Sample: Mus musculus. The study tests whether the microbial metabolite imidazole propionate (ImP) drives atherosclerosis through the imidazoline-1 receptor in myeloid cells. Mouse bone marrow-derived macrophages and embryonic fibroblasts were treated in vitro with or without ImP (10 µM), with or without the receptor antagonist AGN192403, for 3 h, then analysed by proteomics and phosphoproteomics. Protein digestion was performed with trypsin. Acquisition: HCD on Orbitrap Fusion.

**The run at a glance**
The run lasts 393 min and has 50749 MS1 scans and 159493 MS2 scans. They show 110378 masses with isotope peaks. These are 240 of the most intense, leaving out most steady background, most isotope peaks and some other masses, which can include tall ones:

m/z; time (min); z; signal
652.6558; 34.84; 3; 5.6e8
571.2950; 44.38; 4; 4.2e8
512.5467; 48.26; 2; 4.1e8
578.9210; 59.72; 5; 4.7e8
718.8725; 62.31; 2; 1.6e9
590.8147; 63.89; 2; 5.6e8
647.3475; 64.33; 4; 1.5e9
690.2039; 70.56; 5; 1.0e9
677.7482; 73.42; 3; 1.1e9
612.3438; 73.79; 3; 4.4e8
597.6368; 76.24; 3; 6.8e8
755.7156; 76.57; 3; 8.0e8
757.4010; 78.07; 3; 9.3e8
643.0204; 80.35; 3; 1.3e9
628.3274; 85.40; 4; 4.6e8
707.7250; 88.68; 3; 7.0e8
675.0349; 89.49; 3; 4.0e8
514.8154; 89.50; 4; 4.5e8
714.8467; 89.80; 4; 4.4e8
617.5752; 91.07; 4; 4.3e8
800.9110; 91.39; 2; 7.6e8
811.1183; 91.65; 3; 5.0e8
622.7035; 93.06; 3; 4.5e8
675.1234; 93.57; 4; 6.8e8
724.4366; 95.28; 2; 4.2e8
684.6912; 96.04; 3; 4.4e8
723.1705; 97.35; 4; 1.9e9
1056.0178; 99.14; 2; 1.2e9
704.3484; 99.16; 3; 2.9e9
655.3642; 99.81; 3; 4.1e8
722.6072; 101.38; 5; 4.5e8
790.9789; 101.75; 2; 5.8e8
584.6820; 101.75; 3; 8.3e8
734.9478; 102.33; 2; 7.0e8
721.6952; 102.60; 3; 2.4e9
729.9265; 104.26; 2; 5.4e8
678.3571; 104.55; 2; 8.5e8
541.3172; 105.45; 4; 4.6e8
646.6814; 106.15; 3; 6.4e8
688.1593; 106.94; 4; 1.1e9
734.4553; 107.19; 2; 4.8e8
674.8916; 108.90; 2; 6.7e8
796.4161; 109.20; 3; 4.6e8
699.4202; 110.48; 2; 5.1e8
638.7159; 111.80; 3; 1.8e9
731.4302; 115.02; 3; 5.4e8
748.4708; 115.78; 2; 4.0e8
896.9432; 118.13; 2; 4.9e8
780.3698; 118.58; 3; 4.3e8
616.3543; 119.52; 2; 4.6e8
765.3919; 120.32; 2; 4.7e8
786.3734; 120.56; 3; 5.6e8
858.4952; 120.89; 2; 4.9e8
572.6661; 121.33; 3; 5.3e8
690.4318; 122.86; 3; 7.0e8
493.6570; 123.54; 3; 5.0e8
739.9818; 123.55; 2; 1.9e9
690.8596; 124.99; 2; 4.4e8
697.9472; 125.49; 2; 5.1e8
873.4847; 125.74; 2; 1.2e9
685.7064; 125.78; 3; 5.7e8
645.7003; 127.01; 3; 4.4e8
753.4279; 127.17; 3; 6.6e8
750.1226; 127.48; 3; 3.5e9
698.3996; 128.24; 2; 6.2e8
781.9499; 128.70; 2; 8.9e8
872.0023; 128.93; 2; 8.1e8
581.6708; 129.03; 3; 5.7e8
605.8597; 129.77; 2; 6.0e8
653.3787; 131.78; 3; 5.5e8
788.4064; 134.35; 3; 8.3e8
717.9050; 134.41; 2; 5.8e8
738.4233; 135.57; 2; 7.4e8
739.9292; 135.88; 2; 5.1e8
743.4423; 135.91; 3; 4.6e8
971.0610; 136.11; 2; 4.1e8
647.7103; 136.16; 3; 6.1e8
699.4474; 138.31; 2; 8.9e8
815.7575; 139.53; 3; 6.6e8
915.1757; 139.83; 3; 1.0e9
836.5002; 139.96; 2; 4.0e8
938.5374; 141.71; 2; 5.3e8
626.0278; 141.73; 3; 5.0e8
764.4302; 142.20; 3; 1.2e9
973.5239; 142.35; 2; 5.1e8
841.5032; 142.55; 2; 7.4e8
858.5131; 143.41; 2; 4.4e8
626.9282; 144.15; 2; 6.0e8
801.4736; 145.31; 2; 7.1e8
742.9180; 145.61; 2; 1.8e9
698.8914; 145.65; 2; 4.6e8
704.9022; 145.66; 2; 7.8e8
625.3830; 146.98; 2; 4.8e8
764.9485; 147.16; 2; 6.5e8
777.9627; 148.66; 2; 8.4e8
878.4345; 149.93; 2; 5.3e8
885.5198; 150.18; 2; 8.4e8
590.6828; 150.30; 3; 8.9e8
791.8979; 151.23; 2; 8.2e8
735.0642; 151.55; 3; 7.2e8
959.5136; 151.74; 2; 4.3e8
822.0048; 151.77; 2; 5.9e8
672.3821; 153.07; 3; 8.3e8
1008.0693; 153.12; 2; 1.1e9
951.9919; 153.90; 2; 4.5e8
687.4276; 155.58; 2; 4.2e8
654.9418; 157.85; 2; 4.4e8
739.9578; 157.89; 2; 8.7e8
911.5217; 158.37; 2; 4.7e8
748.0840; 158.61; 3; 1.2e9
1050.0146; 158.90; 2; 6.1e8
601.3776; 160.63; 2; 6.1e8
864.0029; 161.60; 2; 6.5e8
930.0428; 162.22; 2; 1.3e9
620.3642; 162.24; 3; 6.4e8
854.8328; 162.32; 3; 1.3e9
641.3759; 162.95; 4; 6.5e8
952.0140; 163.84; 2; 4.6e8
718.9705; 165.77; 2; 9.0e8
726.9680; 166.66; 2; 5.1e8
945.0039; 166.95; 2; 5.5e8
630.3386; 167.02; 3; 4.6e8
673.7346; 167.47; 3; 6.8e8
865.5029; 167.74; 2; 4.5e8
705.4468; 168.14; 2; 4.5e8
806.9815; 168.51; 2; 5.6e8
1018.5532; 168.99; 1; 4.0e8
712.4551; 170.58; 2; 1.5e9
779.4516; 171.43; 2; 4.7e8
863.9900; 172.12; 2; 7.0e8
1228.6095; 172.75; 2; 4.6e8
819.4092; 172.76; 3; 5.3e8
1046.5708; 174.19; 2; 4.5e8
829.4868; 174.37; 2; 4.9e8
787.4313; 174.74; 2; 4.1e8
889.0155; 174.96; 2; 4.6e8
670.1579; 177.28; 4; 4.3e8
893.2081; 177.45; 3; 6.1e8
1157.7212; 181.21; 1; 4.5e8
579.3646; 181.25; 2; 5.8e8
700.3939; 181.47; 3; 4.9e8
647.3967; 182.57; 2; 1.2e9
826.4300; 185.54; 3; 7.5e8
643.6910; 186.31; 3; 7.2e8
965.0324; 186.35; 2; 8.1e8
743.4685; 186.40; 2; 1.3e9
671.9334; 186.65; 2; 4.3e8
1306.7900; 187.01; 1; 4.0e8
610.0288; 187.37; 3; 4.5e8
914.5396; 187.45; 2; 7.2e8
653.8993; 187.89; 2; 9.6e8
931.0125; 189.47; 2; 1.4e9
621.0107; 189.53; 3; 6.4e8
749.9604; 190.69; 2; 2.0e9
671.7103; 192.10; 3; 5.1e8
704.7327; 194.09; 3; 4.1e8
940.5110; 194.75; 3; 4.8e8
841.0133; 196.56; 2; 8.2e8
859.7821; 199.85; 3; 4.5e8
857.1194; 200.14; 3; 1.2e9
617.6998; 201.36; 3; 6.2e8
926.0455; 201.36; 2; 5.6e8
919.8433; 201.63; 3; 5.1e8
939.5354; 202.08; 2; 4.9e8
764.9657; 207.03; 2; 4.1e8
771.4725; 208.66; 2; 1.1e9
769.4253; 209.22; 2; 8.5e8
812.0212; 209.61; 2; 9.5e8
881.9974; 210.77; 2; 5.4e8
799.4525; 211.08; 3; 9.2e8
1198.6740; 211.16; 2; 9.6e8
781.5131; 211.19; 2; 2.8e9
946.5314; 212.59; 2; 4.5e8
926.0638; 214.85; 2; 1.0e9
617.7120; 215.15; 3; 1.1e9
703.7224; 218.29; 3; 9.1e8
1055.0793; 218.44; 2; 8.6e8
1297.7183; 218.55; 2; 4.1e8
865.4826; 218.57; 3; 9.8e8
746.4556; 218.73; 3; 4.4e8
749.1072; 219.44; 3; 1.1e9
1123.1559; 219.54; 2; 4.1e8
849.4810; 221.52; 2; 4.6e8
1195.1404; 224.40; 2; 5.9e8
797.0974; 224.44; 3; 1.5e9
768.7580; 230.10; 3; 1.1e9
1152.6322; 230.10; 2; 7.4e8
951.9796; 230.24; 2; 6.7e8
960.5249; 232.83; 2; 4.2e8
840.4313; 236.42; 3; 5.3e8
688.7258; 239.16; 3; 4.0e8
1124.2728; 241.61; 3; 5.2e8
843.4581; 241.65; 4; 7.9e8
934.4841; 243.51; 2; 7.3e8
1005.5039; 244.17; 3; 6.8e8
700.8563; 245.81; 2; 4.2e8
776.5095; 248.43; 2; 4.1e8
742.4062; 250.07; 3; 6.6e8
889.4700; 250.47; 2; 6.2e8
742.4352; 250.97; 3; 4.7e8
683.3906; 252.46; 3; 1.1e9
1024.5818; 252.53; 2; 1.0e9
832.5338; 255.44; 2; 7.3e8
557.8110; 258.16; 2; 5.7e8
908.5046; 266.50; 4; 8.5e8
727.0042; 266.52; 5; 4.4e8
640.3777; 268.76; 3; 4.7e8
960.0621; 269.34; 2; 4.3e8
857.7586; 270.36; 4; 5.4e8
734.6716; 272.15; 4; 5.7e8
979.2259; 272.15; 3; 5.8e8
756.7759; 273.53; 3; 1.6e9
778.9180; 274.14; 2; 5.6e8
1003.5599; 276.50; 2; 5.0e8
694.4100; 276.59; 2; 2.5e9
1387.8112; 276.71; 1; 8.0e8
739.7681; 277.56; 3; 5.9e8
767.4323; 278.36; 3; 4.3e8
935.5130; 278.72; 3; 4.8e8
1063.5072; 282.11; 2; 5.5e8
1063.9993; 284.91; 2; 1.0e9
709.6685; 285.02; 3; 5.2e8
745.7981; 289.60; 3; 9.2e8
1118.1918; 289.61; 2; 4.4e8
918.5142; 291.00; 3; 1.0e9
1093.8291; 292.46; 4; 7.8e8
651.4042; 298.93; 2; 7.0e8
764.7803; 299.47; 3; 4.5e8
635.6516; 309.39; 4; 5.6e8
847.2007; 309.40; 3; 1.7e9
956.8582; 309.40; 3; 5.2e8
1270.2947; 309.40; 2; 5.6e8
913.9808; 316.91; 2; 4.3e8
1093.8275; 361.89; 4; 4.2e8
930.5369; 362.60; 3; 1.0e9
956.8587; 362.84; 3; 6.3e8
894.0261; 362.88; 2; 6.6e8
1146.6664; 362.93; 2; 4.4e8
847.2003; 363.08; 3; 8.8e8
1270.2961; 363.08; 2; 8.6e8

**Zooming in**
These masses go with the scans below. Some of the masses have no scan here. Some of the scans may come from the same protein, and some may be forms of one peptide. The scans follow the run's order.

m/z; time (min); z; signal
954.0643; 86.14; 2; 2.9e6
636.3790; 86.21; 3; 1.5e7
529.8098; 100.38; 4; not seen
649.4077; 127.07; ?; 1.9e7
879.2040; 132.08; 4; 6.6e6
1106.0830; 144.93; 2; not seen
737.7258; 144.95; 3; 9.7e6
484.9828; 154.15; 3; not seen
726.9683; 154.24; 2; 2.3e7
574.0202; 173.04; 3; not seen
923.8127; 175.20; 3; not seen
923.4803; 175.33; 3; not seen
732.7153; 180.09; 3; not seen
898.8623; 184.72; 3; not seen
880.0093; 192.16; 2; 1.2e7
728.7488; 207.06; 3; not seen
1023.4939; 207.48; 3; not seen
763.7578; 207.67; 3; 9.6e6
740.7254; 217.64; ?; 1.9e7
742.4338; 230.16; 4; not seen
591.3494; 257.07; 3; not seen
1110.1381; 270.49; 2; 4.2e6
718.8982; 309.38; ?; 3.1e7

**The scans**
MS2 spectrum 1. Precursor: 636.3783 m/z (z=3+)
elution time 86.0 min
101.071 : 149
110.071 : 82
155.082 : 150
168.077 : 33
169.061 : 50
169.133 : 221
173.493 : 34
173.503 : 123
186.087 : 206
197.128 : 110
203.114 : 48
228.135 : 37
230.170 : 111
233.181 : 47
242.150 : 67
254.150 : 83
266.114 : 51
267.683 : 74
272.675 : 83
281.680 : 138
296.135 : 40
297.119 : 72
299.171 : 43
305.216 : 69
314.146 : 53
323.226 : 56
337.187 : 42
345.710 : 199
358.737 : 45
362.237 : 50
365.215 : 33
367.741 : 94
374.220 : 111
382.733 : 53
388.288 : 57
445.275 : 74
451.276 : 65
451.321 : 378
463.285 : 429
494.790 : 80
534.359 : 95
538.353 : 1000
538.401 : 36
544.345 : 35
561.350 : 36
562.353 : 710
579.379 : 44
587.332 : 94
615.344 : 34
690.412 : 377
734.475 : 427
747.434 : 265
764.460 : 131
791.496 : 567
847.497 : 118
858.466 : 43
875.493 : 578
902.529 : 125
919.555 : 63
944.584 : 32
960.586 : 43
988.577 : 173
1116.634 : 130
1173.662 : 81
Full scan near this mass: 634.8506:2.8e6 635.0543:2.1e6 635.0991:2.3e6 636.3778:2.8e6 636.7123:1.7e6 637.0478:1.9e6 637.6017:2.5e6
What it could be:
1. [TMTpro]-GTVQGQLQGPVSK[TMTpro]	secure
Peaks accounted for: imm(Q) at 101.07; internal GP at 155.08; internal PV-CO at 169.13; internal QG at 186.09; internal PV at 197.13; internal VQ at 228.14; internal QL at 242.15; internal GPV at 254.15; internal GQL at 299.17; tag ion at 305.22; internal QGQ at 314.15; y(4)-H2O 2+ at 358.74; b(1) at 362.24; y(4) 2+ at 367.74; b(2)-H2O at 445.28; y(6)-H2O 2+ at 451.28; y(1) at 451.32; b(2) at 463.29; a(3) at 534.36; y(2) at 538.35; b(3)-H2O at 544.35; b(3) at 562.35; b(4) at 690.41; y(4) at 734.48; b(5) at 747.43; y(5) at 791.50; a(6) at 847.50; b(6)-NH3 at 858.47; b(6) at 875.49; y(6)-NH3 at 902.53; y(6) at 919.56; a(7) at 960.59; b(7) at 988.58; b(8) at 1116.63; b(9) at 1173.66

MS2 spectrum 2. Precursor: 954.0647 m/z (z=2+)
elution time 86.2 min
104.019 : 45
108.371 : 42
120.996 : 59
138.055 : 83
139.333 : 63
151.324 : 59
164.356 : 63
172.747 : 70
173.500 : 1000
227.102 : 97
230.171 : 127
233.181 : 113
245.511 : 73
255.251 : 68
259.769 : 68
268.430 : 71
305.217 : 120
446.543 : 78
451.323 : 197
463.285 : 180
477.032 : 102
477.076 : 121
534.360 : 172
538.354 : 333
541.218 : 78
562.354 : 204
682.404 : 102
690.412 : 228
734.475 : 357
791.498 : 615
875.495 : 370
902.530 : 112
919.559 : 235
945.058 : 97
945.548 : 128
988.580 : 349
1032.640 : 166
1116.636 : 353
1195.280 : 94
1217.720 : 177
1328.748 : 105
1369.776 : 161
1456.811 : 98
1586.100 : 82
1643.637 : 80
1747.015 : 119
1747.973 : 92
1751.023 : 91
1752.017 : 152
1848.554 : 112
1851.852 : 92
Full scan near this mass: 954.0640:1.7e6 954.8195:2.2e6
Same neutral mass as scan 1, at another charge and at about the same time. Recurring here: that scan's b(6), b(7), b(8), y(1), y(2), y(4), y(5) and y(6).
What it could be:
1. [TMTpro]-GTVQGQLQGPVSK[TMTpro]	secure
Peaks accounted for: tag ion at 305.22; y(1) at 451.32; b(2) at 463.29; a(3) at 534.36; y(2) at 538.35; b(3) at 562.35; b(4) at 690.41; y(4) at 734.48; y(5) at 791.50; b(6) at 875.50; y(6)-NH3 at 902.53; y(6) at 919.56; parent-H2O 2+ at 945.06; parent-NH3 2+ at 945.55; b(7) at 988.58; y(7) at 1032.64; b(8) at 1116.64; y(9) at 1217.72; y(10)-NH3 at 1328.75; b(11) at 1369.78; b(12) at 1456.81

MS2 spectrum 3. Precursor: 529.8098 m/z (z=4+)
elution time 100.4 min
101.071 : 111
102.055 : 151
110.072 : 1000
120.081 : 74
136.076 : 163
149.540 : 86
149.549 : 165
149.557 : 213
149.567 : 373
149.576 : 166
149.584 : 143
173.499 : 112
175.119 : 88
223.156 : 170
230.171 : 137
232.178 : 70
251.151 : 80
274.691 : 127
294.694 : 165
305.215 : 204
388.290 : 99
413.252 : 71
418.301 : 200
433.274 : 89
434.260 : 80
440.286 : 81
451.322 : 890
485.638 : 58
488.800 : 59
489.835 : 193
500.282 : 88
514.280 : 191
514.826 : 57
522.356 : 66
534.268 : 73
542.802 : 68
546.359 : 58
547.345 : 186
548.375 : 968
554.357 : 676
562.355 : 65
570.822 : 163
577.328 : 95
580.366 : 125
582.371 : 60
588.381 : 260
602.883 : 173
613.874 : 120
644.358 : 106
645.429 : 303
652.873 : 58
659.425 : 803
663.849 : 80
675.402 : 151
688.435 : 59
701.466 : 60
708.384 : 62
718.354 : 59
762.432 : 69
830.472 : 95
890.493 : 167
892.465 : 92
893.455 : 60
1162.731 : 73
What it could be:
1. [TMTpro]-IEQSQHLFQIHK[TMTpro]	secure
Peaks accounted for: imm(Q) at 101.07; imm(E) at 102.06; imm(H) at 110.07; imm(F) at 120.08; y(2) 2+ at 294.69; tag ion at 305.22; b(1) at 418.30; y(1) at 451.32; y(5) 2+ at 488.80; b(6) 2+ at 514.28; b(2) at 547.35; b(7) 2+ at 570.82; y(2) at 588.38; y(7) 2+ at 613.87; b(8) 2+ at 644.36; b(3) at 675.40; y(3) at 701.47; b(9) 2+ at 708.38; b(4) at 762.43; b(5) at 890.49

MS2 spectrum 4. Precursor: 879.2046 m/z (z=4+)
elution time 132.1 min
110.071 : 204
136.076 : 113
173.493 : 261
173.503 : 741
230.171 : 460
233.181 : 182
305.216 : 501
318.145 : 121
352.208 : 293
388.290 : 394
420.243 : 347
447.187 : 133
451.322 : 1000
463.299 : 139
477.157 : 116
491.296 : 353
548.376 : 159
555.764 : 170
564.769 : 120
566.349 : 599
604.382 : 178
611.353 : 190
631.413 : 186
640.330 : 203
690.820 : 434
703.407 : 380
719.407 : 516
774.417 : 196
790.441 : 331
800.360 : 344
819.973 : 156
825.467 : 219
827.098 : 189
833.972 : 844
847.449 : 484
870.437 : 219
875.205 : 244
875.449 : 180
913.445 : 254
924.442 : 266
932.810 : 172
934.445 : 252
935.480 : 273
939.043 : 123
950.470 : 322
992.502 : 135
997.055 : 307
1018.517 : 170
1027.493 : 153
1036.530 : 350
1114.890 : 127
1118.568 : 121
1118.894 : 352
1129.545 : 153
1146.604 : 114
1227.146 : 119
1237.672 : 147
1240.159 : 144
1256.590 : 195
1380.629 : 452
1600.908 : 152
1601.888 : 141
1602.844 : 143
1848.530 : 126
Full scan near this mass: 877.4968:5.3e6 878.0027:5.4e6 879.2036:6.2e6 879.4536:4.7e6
What it could be:
1. [TMTpro]-WLDESTPTK[TMTpro]PIDNNAC[Carbamidomethyl]LC[Carbamidomethyl]SHDK[TMTpro]	secure
Peaks accounted for: imm(H) at 110.07; tag ion at 305.22; y(3) 2+ at 352.21; y(1) at 451.32; a(1) at 463.30; b(1) at 491.30; y(2) at 566.35; b(2) at 604.38; internal PTK[TMTpro] at 631.41; y(3) at 703.41; b(3) at 719.41; y(4) at 790.44; b(9) 2+ at 833.97; y(13) 2+ at 924.44; b(5) at 935.48; b(11) 2+ at 939.04; y(5) at 950.47; b(6)-H2O at 1018.52; b(6) at 1036.53

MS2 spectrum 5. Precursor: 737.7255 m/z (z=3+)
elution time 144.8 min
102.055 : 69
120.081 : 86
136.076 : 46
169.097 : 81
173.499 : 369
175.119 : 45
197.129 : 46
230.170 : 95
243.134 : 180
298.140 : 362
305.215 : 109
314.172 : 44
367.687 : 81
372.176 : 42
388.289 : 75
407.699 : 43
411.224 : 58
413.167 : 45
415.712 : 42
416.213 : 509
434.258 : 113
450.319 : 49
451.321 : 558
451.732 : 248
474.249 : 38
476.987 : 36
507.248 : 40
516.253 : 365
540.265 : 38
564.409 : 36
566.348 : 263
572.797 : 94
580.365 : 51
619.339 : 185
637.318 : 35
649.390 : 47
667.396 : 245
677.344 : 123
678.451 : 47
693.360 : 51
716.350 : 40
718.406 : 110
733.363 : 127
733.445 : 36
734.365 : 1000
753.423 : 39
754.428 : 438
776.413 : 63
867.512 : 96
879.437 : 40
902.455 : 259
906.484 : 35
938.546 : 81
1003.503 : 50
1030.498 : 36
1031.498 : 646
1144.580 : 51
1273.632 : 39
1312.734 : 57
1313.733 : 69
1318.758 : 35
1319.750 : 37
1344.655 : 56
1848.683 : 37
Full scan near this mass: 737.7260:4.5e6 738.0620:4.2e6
What it could be:
1. [TMTpro]-EGQDPAELEALSTDK[TMTpro]	secure
Peaks accounted for: imm(E) at 102.06; internal PA at 169.10; internal EL at 243.13; internal PAE at 298.14; tag ion at 305.22; internal AEL at 314.17; internal ELE at 372.18; internal PAEL at 411.22; internal DPAE at 413.17; b(1) at 434.26; y(1) at 451.32; internal PAELE at 540.27; y(2) at 566.35; b(3) at 619.34; y(3)-H2O at 649.39; y(3) at 667.40; b(4)-H2O at 716.35; b(4) at 734.37; y(4) at 754.43; y(5) at 867.51; b(6) at 902.46; y(6) at 938.55; a(7) at 1003.50; b(7) at 1031.50; b(8) at 1144.58; b(9) at 1273.63; b(10) at 1344.66

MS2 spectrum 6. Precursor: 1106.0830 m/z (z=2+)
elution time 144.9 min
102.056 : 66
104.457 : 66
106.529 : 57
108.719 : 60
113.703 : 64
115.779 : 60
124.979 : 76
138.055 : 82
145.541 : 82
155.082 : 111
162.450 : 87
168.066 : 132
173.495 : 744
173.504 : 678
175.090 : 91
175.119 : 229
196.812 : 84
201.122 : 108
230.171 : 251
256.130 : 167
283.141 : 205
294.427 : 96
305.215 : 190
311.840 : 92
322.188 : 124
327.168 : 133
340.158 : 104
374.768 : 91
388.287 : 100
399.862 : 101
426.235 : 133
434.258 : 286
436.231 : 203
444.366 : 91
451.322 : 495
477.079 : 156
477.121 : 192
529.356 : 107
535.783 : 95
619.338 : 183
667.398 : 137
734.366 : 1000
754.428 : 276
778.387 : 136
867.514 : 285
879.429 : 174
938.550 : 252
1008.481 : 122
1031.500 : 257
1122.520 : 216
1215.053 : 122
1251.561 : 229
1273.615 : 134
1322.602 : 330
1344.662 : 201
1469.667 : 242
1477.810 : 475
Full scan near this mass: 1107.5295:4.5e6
Same neutral mass as scan 5, in a different charge state and at about the same time. Recurring here: scan 5's b(4), b(7), b(10), y(1), y(3), y(4), y(5) and y(6).
What it could be:
1. [TMTpro]-EGQDPAELEALSTDK[TMTpro]	secure
Peaks accounted for: imm(E) at 102.06; tag ion at 305.22; b(1) at 434.26; y(1) at 451.32; b(3) at 619.34; y(3) at 667.40; b(4) at 734.37; y(4) at 754.43; y(5) at 867.51; y(6) at 938.55; b(7) at 1031.50; b(10) at 1344.66; y(11) at 1477.81

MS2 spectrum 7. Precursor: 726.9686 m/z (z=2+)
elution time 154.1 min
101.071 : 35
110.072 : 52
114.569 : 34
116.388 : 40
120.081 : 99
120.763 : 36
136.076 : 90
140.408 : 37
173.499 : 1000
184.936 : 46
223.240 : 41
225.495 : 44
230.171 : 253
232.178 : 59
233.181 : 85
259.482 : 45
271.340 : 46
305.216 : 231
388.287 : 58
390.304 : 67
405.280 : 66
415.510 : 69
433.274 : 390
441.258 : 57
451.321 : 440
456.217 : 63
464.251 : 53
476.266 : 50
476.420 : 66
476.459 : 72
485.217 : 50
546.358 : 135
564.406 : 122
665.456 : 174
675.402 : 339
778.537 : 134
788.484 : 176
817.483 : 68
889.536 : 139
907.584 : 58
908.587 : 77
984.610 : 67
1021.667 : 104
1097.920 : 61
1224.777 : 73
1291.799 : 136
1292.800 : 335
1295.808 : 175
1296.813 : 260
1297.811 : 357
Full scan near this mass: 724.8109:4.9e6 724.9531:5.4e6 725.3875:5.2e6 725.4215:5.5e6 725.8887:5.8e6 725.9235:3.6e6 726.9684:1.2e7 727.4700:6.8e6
What it could be:
1. [TMTpro]-QLELTLK[TMTpro]	secure
Peaks accounted for: imm(Q) at 101.07; tag ion at 305.22; a(1) at 405.28; b(1) at 433.27; y(1) at 451.32; b(2) at 546.36; y(2) at 564.41; y(3) at 665.46; b(3) at 675.40; y(4) at 778.54; b(4) at 788.48; b(5) at 889.54; y(5) at 907.58; b(6)-H2O at 984.61

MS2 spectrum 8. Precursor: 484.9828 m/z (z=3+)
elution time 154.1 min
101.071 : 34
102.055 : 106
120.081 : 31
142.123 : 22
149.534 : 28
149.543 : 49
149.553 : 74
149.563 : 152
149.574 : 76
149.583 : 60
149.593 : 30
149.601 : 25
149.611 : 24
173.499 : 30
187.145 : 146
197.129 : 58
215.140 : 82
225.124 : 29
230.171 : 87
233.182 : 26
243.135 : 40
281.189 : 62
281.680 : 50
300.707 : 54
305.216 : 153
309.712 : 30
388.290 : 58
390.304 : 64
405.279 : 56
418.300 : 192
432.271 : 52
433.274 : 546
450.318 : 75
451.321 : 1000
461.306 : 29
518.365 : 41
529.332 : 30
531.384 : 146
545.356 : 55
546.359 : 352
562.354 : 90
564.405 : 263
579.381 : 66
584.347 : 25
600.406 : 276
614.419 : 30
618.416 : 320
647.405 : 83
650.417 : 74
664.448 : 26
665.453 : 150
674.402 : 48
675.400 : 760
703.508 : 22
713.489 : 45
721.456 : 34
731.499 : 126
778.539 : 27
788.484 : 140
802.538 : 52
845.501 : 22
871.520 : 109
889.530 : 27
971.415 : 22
The same neutral mass as scan 7, at another charge and at about the same time. Shared peaks include scan 7's b(2), b(3), b(4), b(5), y(1), y(2), y(3) and y(4).
What it could be:
1. [TMTpro]-QLELTLK[TMTpro]	secure
Peaks accounted for: imm(Q) at 101.07; imm(E) at 102.06; internal LT-CO at 187.15; internal LT-H2O at 197.13; internal LT at 215.14; internal LE-H2O at 225.12; internal LE at 243.14; tag ion at 305.22; a(1) at 405.28; b(1) at 433.27; y(1) at 451.32; a(2) at 518.37; b(2)-NH3 at 529.33; b(2) at 546.36; y(2) at 564.41; a(3) at 647.41; y(3) at 665.45; b(3) at 675.40; y(4) at 778.54; b(4) at 788.48; b(5)-H2O at 871.52; b(5) at 889.53

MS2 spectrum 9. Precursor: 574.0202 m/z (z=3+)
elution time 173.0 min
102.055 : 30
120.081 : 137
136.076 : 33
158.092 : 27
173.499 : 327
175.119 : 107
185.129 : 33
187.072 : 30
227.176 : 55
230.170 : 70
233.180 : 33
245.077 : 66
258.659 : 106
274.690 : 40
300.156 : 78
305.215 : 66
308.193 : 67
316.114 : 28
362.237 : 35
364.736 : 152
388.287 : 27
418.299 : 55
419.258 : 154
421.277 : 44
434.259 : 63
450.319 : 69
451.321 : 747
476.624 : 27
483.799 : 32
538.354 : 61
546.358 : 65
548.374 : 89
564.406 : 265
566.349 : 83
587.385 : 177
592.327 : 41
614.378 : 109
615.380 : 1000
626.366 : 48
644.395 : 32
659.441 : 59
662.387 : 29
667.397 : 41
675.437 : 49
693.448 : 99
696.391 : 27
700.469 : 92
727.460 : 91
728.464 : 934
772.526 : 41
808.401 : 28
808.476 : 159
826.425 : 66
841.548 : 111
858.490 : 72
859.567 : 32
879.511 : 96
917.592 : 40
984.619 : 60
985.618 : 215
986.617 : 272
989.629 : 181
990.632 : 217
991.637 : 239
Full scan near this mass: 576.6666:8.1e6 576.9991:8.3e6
What it could be:
1. [TMTpro]-GGPVILADEIK[TMTpro]	secure
Peaks accounted for: imm(E) at 102.06; internal LA at 185.13; internal AD at 187.07; internal IL at 227.18; internal DE at 245.08; internal LAD at 300.16; tag ion at 305.22; internal ADE at 316.11; b(1) at 362.24; b(2) at 419.26; y(1) at 451.32; y(2) at 564.41; a(4) at 587.39; b(4) at 615.38; y(3)-H2O at 675.44; y(3) at 693.45; a(5) at 700.47; b(5) at 728.46; y(4) at 808.48; b(6) at 841.55; y(5) at 879.51

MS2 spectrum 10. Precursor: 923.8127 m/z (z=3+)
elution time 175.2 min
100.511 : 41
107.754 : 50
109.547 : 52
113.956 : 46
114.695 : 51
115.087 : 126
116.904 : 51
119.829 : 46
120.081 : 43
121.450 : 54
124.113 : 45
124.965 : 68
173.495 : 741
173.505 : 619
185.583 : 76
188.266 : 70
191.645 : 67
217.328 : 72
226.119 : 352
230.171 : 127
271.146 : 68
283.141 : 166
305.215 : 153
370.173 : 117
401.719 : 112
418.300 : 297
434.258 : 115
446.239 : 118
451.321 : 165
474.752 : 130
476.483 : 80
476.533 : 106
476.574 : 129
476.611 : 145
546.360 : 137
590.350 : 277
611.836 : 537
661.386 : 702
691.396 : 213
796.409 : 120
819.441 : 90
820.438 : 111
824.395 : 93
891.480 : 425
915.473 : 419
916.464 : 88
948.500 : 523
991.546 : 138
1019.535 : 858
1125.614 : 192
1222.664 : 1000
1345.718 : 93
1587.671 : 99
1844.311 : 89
What it could be:
1. [TMTpro]-EGVTEAGAPQGSSAPPLPC[Carbamidomethyl]VLSPSR via the M+1 peak	probable
Peaks accounted for: internal PQ at 226.12; internal PQG at 283.14; tag ion at 305.22; internal PQGS at 370.17; b(1) at 434.26; y(4) at 446.24; b(3) at 590.35; y(11) 2+ at 611.84; b(4) at 691.40; b(5) at 820.44; b(6) at 891.48; y(8) at 915.47; b(7) at 948.50; a(8) at 991.55; b(8) at 1019.54; y(10) at 1125.61; y(11) at 1222.66

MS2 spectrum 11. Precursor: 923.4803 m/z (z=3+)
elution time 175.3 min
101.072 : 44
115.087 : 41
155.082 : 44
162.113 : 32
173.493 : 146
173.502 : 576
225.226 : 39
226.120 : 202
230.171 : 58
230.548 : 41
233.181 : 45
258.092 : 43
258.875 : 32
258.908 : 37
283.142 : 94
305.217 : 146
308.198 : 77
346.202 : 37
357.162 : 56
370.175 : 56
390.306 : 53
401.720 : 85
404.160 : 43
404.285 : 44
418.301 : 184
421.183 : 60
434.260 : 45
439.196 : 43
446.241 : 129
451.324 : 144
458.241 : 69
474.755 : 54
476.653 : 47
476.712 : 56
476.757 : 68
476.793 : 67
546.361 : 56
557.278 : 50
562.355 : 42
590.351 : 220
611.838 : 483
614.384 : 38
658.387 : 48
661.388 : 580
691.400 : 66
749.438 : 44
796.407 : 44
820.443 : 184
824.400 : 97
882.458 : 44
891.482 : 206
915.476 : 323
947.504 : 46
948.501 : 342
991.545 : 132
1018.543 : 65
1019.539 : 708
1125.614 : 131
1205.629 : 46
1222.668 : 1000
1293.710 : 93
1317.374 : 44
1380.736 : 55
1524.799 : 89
What it could be:
1. [TMTpro]-EGVTEAGAPQGSSAPPLPC[Carbamidomethyl]VLSPSR	secure
Peaks accounted for: imm(Q) at 101.07; internal PQ at 226.12; internal PC[Carbamidomethyl] at 258.09; internal PQG at 283.14; tag ion at 305.22; internal PPL at 308.20; internal PC[Carbamidomethyl]V at 357.16; internal PQGS at 370.18; b(1) at 434.26; y(4) at 446.24; y(8) 2+ at 458.24; internal PC[Carbamidomethyl]VLS at 557.28; a(3) at 562.36; b(3) at 590.35; y(11) 2+ at 611.84; y(6) at 658.39; b(4) at 691.40; b(5) at 820.44; b(6) at 891.48; y(8) at 915.48; b(7) at 948.50; a(8) at 991.55; b(8) at 1019.54; y(10) at 1125.61; y(11)-NH3 at 1205.63; y(11) at 1222.67; y(12) at 1293.71; y(13) at 1380.74; y(15) at 1524.80

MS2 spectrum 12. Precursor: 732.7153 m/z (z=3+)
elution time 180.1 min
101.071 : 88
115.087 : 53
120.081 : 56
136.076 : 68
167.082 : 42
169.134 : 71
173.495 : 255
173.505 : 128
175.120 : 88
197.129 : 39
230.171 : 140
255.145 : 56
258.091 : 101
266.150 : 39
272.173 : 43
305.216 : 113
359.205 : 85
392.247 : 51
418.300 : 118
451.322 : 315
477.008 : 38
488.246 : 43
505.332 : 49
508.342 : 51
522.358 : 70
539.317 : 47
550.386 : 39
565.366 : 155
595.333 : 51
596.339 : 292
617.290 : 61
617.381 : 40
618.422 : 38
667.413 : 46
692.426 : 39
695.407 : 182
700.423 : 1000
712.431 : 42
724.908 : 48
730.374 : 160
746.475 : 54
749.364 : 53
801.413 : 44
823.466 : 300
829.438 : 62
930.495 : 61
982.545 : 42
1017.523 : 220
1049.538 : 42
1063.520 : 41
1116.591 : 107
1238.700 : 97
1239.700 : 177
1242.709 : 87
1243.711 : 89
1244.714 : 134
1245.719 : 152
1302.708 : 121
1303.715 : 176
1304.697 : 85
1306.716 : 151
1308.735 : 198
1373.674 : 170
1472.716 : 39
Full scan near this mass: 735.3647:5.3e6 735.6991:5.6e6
What it could be:
1. [TMTpro]-SFGVQPC[Carbamidomethyl]VSTVLEEPSR	probable
2. [TMTpro]-SFGVQPC[Carbamidomethyl]VSTVLEESPR	outside chance
Peaks accounted for (first sequence): imm(Q) at 101.07; imm(F) at 120.08; y(1) at 175.12; tag ion at 305.22; y(3) at 359.21; b(1) at 392.25; y(4) at 488.25; b(2) at 539.32; b(3) at 596.34; y(5) at 617.29; a(4) at 667.41; b(4) at 695.41; y(6) at 730.37; b(5) at 823.47; y(7) at 829.44; y(8) at 930.50; y(9) at 1017.52; b(7)-NH3 at 1063.52; y(10) at 1116.59; y(12) at 1373.67

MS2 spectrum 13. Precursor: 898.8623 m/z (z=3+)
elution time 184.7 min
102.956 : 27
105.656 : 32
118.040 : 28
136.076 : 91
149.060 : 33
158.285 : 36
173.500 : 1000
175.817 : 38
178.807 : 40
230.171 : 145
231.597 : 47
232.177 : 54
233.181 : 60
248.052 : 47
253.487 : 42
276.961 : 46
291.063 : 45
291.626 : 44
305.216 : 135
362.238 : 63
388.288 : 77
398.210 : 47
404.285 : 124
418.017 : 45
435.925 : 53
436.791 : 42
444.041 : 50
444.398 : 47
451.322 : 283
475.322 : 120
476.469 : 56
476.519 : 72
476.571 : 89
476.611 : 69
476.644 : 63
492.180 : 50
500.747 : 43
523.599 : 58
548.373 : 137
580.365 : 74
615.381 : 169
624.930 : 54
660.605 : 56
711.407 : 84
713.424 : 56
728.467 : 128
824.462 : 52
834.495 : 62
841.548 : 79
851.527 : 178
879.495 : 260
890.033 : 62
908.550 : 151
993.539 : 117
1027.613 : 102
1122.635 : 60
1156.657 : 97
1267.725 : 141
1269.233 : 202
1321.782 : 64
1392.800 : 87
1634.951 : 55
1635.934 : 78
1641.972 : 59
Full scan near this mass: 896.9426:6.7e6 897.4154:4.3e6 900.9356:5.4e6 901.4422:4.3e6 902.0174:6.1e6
Relative to scan 9, the neutral mass is about 974.53 Da heavier. Recurring here: scan 9's b(1), b(4), b(5), b(6) and y(1).
What it could be:
1. [TMTpro]-GGPVILADEIK[TMTpro]NPAMEK[TMTpro]	secure
Peaks accounted for: tag ion at 305.22; b(1) at 362.24; y(1) at 451.32; y(2) at 580.37; b(4) at 615.38; y(3) at 711.41; y(7) 2+ at 713.42; b(5) at 728.47; y(9) 2+ at 834.50; b(6) at 841.55; b(11) 2+ at 851.53; y(5) at 879.50; b(12) 2+ at 908.55; y(6) at 993.54; b(8) at 1027.61; b(16) 2+ at 1122.64; b(9) at 1156.66

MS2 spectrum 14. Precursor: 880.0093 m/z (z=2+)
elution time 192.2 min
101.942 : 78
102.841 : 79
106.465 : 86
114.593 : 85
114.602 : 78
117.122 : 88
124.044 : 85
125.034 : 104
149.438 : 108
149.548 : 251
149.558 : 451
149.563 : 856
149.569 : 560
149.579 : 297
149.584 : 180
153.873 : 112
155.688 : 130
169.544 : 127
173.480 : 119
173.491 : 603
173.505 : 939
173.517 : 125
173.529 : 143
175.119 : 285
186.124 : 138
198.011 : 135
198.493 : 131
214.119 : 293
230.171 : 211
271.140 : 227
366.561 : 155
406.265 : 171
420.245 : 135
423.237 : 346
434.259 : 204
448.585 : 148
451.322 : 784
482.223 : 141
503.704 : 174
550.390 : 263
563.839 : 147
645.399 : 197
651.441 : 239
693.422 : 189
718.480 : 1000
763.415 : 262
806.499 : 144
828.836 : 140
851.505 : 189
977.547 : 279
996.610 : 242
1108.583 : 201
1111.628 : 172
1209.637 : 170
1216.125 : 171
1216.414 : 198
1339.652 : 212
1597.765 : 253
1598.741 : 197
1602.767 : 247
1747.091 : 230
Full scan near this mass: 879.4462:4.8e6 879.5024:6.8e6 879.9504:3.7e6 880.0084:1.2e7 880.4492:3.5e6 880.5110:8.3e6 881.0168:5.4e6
What it could be:
1. [TMTpro]-TIEDTLMTVK[TMTpro]	secure
Peaks accounted for: b(1) at 406.27; y(1) at 451.32; y(2) at 550.39; y(3) at 651.44; b(4) at 763.42; b(6) at 977.55; y(6) at 996.61; b(7) at 1108.58; y(7) at 1111.63; b(8) at 1209.64

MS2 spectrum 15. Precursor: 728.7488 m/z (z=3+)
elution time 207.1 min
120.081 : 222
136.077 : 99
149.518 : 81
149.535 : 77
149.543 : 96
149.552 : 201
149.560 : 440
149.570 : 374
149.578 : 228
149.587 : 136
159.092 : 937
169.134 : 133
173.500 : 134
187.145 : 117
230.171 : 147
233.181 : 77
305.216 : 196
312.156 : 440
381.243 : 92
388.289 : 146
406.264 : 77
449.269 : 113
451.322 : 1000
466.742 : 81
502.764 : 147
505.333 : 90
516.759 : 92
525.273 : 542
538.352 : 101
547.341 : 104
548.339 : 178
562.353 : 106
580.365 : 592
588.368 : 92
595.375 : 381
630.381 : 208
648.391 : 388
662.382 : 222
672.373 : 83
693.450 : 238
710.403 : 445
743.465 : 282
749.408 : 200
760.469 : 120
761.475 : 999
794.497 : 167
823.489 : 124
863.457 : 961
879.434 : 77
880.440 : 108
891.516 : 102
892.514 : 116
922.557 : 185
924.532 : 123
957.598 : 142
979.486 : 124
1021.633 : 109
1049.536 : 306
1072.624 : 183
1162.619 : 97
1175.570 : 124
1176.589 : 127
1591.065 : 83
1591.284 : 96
What it could be:
1. [TMTpro]-ELTLPVDSTTLDGSK[TMTpro]	secure
Peaks accounted for: tag ion at 305.22; internal PVD at 312.16; a(1) at 406.26; y(1) at 451.32; y(2) at 538.35; b(2) at 547.34; y(3) at 595.38; b(3)-H2O at 630.38; b(3) at 648.39; y(4) at 710.40; b(4)-H2O at 743.47; b(4) at 761.48; y(5) at 823.49; y(6) at 924.53; b(6) at 957.60; b(7) at 1072.62

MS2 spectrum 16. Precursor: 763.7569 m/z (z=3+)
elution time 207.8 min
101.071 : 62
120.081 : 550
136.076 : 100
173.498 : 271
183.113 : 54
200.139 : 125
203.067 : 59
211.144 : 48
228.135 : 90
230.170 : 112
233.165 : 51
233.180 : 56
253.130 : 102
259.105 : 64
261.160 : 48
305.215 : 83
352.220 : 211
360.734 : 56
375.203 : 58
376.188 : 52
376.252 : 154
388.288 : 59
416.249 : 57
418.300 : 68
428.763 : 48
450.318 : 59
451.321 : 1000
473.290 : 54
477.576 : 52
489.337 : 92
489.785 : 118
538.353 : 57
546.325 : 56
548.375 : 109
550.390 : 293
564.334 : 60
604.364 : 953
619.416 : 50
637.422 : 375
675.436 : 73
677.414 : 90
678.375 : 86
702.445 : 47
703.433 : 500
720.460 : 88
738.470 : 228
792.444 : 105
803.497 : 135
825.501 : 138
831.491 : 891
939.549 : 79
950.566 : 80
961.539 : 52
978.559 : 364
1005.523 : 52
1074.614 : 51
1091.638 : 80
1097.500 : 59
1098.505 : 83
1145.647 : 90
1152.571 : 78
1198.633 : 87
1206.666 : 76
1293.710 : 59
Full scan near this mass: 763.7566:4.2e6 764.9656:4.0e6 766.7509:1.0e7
What it could be:
1. [TMTpro]-ALDVQFLDSGNSTSVK[TMTpro]	secure
Peaks accounted for: imm(Q) at 101.07; imm(F) at 120.08; internal VQ-CO at 200.14; internal DS at 203.07; internal VQ at 228.14; internal FL-CO at 233.17; internal SGN at 259.11; internal FL at 261.16; tag ion at 305.22; y(4)-H2O 2+ at 360.73; internal VQF at 375.20; internal FLD at 376.19; b(1) at 376.25; y(1) at 451.32; b(2) at 489.34; y(7)-H2O 2+ at 489.79; y(2) at 550.39; b(3) at 604.36; y(3)-H2O at 619.42; y(3) at 637.42; a(4) at 675.44; b(4) at 703.43; y(4)-H2O at 720.46; y(4) at 738.47; a(5) at 803.50; y(5) at 825.50; b(5) at 831.49; y(6) at 939.55; a(6) at 950.57; b(6)-NH3 at 961.54; b(6) at 978.56; b(7)-NH3 at 1074.61; b(7) at 1091.64; y(9) at 1198.63; b(8) at 1206.67; b(9) at 1293.71

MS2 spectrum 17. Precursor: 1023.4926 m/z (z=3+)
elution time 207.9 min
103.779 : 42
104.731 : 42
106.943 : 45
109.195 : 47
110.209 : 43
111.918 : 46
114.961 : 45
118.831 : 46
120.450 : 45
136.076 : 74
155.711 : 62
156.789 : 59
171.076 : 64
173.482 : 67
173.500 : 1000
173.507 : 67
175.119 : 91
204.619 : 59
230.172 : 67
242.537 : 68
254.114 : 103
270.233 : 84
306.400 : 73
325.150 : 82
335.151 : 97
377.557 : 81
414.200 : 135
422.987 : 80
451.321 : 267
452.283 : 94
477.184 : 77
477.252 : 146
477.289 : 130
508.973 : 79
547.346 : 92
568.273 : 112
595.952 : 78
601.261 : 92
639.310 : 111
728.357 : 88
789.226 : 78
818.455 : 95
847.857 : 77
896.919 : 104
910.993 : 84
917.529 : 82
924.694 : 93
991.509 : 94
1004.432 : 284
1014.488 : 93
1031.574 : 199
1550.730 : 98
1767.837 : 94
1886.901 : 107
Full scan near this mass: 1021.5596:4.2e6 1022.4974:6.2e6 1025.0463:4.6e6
What it could be:
1. [TMTpro]-IEVGDVNPSQTQYISEPSLC[Carbamidomethyl]PDC[Carbamidomethyl]R	probable
Peaks accounted for: imm(Y) at 136.08; y(1) at 175.12; y(2) at 335.15; b(2) at 547.35; b(5) at 818.46; b(6) at 917.53; y(8) at 1004.43; b(7) at 1031.57

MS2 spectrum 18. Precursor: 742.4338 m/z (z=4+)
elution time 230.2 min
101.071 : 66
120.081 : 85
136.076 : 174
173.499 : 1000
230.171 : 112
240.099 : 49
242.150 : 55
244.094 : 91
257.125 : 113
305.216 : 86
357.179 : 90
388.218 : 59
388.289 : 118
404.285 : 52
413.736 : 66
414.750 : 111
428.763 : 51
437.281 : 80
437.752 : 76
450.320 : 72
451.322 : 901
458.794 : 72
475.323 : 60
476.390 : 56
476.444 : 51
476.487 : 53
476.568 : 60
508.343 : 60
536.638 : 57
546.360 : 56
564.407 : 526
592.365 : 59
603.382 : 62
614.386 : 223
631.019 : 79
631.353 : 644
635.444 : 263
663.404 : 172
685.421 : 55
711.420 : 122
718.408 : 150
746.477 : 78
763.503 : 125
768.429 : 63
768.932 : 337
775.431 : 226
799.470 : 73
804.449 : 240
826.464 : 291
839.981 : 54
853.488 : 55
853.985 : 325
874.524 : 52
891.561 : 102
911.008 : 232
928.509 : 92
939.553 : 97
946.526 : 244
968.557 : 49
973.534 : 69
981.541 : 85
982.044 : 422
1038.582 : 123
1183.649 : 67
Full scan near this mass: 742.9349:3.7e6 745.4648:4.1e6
What it could be:
1. [TMTpro]-GLGADGVDK[TMTpro]DAVNAAIQQAIK[TMTpro]	secure
Peaks accounted for: imm(Q) at 101.07; internal IQ at 242.15; internal GAD at 244.09; internal QQ at 257.13; tag ion at 305.22; internal LGAD at 357.18; y(1) at 451.32; b(2) at 475.32; y(2) at 564.41; b(4) at 603.38; y(3) at 635.44; b(9) 2+ at 711.42; b(5) at 718.41; y(4)-NH3 at 746.48; y(4) at 763.50; b(10) 2+ at 768.93; b(6) at 775.43; b(11) 2+ at 804.45; b(12) 2+ at 853.99; y(5) at 891.56; b(13) 2+ at 911.01; b(14) 2+ at 946.53; b(15)-NH3 2+ at 973.53; b(15) 2+ at 982.04; b(16) 2+ at 1038.58

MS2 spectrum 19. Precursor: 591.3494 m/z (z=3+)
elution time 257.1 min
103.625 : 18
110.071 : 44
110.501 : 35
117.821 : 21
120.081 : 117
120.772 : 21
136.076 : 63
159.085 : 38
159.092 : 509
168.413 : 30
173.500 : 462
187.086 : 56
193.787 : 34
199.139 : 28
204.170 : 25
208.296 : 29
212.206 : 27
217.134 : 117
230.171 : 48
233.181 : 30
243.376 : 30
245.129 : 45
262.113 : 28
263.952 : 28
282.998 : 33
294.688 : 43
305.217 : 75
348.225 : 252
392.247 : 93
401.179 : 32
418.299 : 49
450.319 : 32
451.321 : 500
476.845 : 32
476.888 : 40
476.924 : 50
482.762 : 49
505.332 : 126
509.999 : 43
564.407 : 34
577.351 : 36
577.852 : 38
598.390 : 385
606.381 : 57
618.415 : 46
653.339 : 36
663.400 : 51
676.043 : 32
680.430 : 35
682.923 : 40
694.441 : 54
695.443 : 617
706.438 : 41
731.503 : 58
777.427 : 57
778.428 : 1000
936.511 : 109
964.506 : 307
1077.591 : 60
What it could be:
1. [TMTpro]-SLTGDWIPFK[TMTpro]	probable
Peaks accounted for: imm(F) at 120.08; imm(W) at 159.09; internal PF-CO at 217.13; internal PF at 245.13; tag ion at 305.22; y(3) 2+ at 348.23; b(1) at 392.25; y(1) at 451.32; b(2) at 505.33; y(2) at 598.39; b(3) at 606.38; b(4) at 663.40; y(3) at 695.44; b(5) at 778.43; a(6) at 936.51; b(6) at 964.51; b(7) at 1077.59

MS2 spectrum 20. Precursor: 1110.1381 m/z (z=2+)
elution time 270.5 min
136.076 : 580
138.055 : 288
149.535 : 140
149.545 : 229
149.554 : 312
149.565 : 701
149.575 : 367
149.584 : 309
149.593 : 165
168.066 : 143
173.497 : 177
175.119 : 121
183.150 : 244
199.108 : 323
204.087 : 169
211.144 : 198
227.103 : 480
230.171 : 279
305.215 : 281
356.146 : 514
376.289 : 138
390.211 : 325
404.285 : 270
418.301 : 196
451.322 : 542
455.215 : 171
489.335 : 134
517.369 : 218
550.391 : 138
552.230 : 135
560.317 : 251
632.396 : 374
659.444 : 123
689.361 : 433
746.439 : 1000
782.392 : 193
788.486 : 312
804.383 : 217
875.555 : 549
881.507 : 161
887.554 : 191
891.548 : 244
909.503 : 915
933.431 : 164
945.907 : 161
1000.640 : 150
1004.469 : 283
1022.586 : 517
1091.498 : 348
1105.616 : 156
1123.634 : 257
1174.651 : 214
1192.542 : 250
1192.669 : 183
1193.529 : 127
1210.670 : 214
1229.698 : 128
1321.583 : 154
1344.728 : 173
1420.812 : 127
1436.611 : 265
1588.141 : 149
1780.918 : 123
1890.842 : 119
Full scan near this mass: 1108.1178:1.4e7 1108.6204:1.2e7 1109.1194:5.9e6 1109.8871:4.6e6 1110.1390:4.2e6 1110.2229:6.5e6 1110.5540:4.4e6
What it could be:
1. [TMTpro]-LAGLEVLNDDPDLVK[TMTpro]	secure
Peaks accounted for: tag ion at 305.22; b(1) at 418.30; y(1) at 451.32; b(2) at 489.34; y(2) at 550.39; b(4) at 659.44; b(5) at 788.49; y(5) at 875.56; b(6) at 887.55; b(7) at 1000.64; y(7) at 1105.62; b(9) at 1229.70; b(10) at 1344.73

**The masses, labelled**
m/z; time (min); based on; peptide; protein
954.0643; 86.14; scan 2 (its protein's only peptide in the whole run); [TMTpro]-GTVQGQLQGPVSK[TMTpro]; Acyp1 (rests on one peptide)
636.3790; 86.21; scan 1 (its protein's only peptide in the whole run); [TMTpro]-GTVQGQLQGPVSK[TMTpro]; Acyp1 (rests on one peptide)
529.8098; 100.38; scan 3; [TMTpro]-IEQSQHLFQIHK[TMTpro]; Arfip1
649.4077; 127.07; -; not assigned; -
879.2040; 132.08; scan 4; [TMTpro]-WLDESTPTK[TMTpro]PIDNNAC[Carbamidomethyl]LC[Carbamidomethyl]SHDK[TMTpro]; Usp48
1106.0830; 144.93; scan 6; [TMTpro]-EGQDPAELEALSTDK[TMTpro]; Znf622
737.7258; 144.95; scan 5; [TMTpro]-EGQDPAELEALSTDK[TMTpro]; Znf622
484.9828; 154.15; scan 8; [TMTpro]-QLELTLK[TMTpro]; Arfip1
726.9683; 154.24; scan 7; [TMTpro]-QLELTLK[TMTpro]; Arfip1
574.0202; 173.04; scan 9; [TMTpro]-GGPVILADEIK[TMTpro]; Arfip1
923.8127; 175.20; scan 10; [TMTpro]-EGVTEAGAPQGSSAPPLPC[Carbamidomethyl]VLSPSR via the M+1 peak; Arfip1
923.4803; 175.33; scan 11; [TMTpro]-EGVTEAGAPQGSSAPPLPC[Carbamidomethyl]VLSPSR; Arfip1
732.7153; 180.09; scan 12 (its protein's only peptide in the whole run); [TMTpro]-SFGVQPC[Carbamidomethyl]VSTVLEEPSR; Fbxo30 (rests on one peptide)
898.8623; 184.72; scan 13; [TMTpro]-GGPVILADEIK[TMTpro]NPAMEK[TMTpro]; Arfip1
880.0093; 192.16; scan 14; [TMTpro]-TIEDTLMTVK[TMTpro]; Arfip1
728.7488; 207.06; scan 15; [TMTpro]-ELTLPVDSTTLDGSK[TMTpro]; Kiaa0319l
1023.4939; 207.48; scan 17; [TMTpro]-IEVGDVNPSQTQYISEPSLC[Carbamidomethyl]PDC[Carbamidomethyl]R; Usp48
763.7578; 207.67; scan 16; [TMTpro]-ALDVQFLDSGNSTSVK[TMTpro]; Tdrd7
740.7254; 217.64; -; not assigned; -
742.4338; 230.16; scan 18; [TMTpro]-GLGADGVDK[TMTpro]DAVNAAIQQAIK[TMTpro]; Znf622
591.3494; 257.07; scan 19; [TMTpro]-SLTGDWIPFK[TMTpro]; Tdrd7
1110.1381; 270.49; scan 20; [TMTpro]-LAGLEVLNDDPDLVK[TMTpro]; Tdrd7
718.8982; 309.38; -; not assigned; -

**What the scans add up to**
- Scans 3, 7, 8, 9, 10, 11, 13 and 14: 6 peptides of Arfaptin-1 (Arfip1, G5E8V9). These scans cover residues 58-82, 108-124, 249-258, 290-301 and 347-353 of its 373 residues.
- Scans 4 and 17: 2 peptides of Ubiquitin carboxyl-terminal hydrolase 48 (Usp48, Q3V0C5). These scans cover residues 496-517 and 839-862 of its 1052 residues.
- Scans 5, 6 and 18: 2 peptides of Cytoplasmic 60S subunit biogenesis factor ZNF622 (Znf622, Q91VY9). These scans cover residues 119-139 and 357-371 of its 476 residues.
- Scans 16, 19 and 20: 3 peptides of Tudor domain-containing protein 7 (Tdrd7, Q8K1H1). These scans cover residues 33-42, 567-581 and 719-734 of its 1086 residues.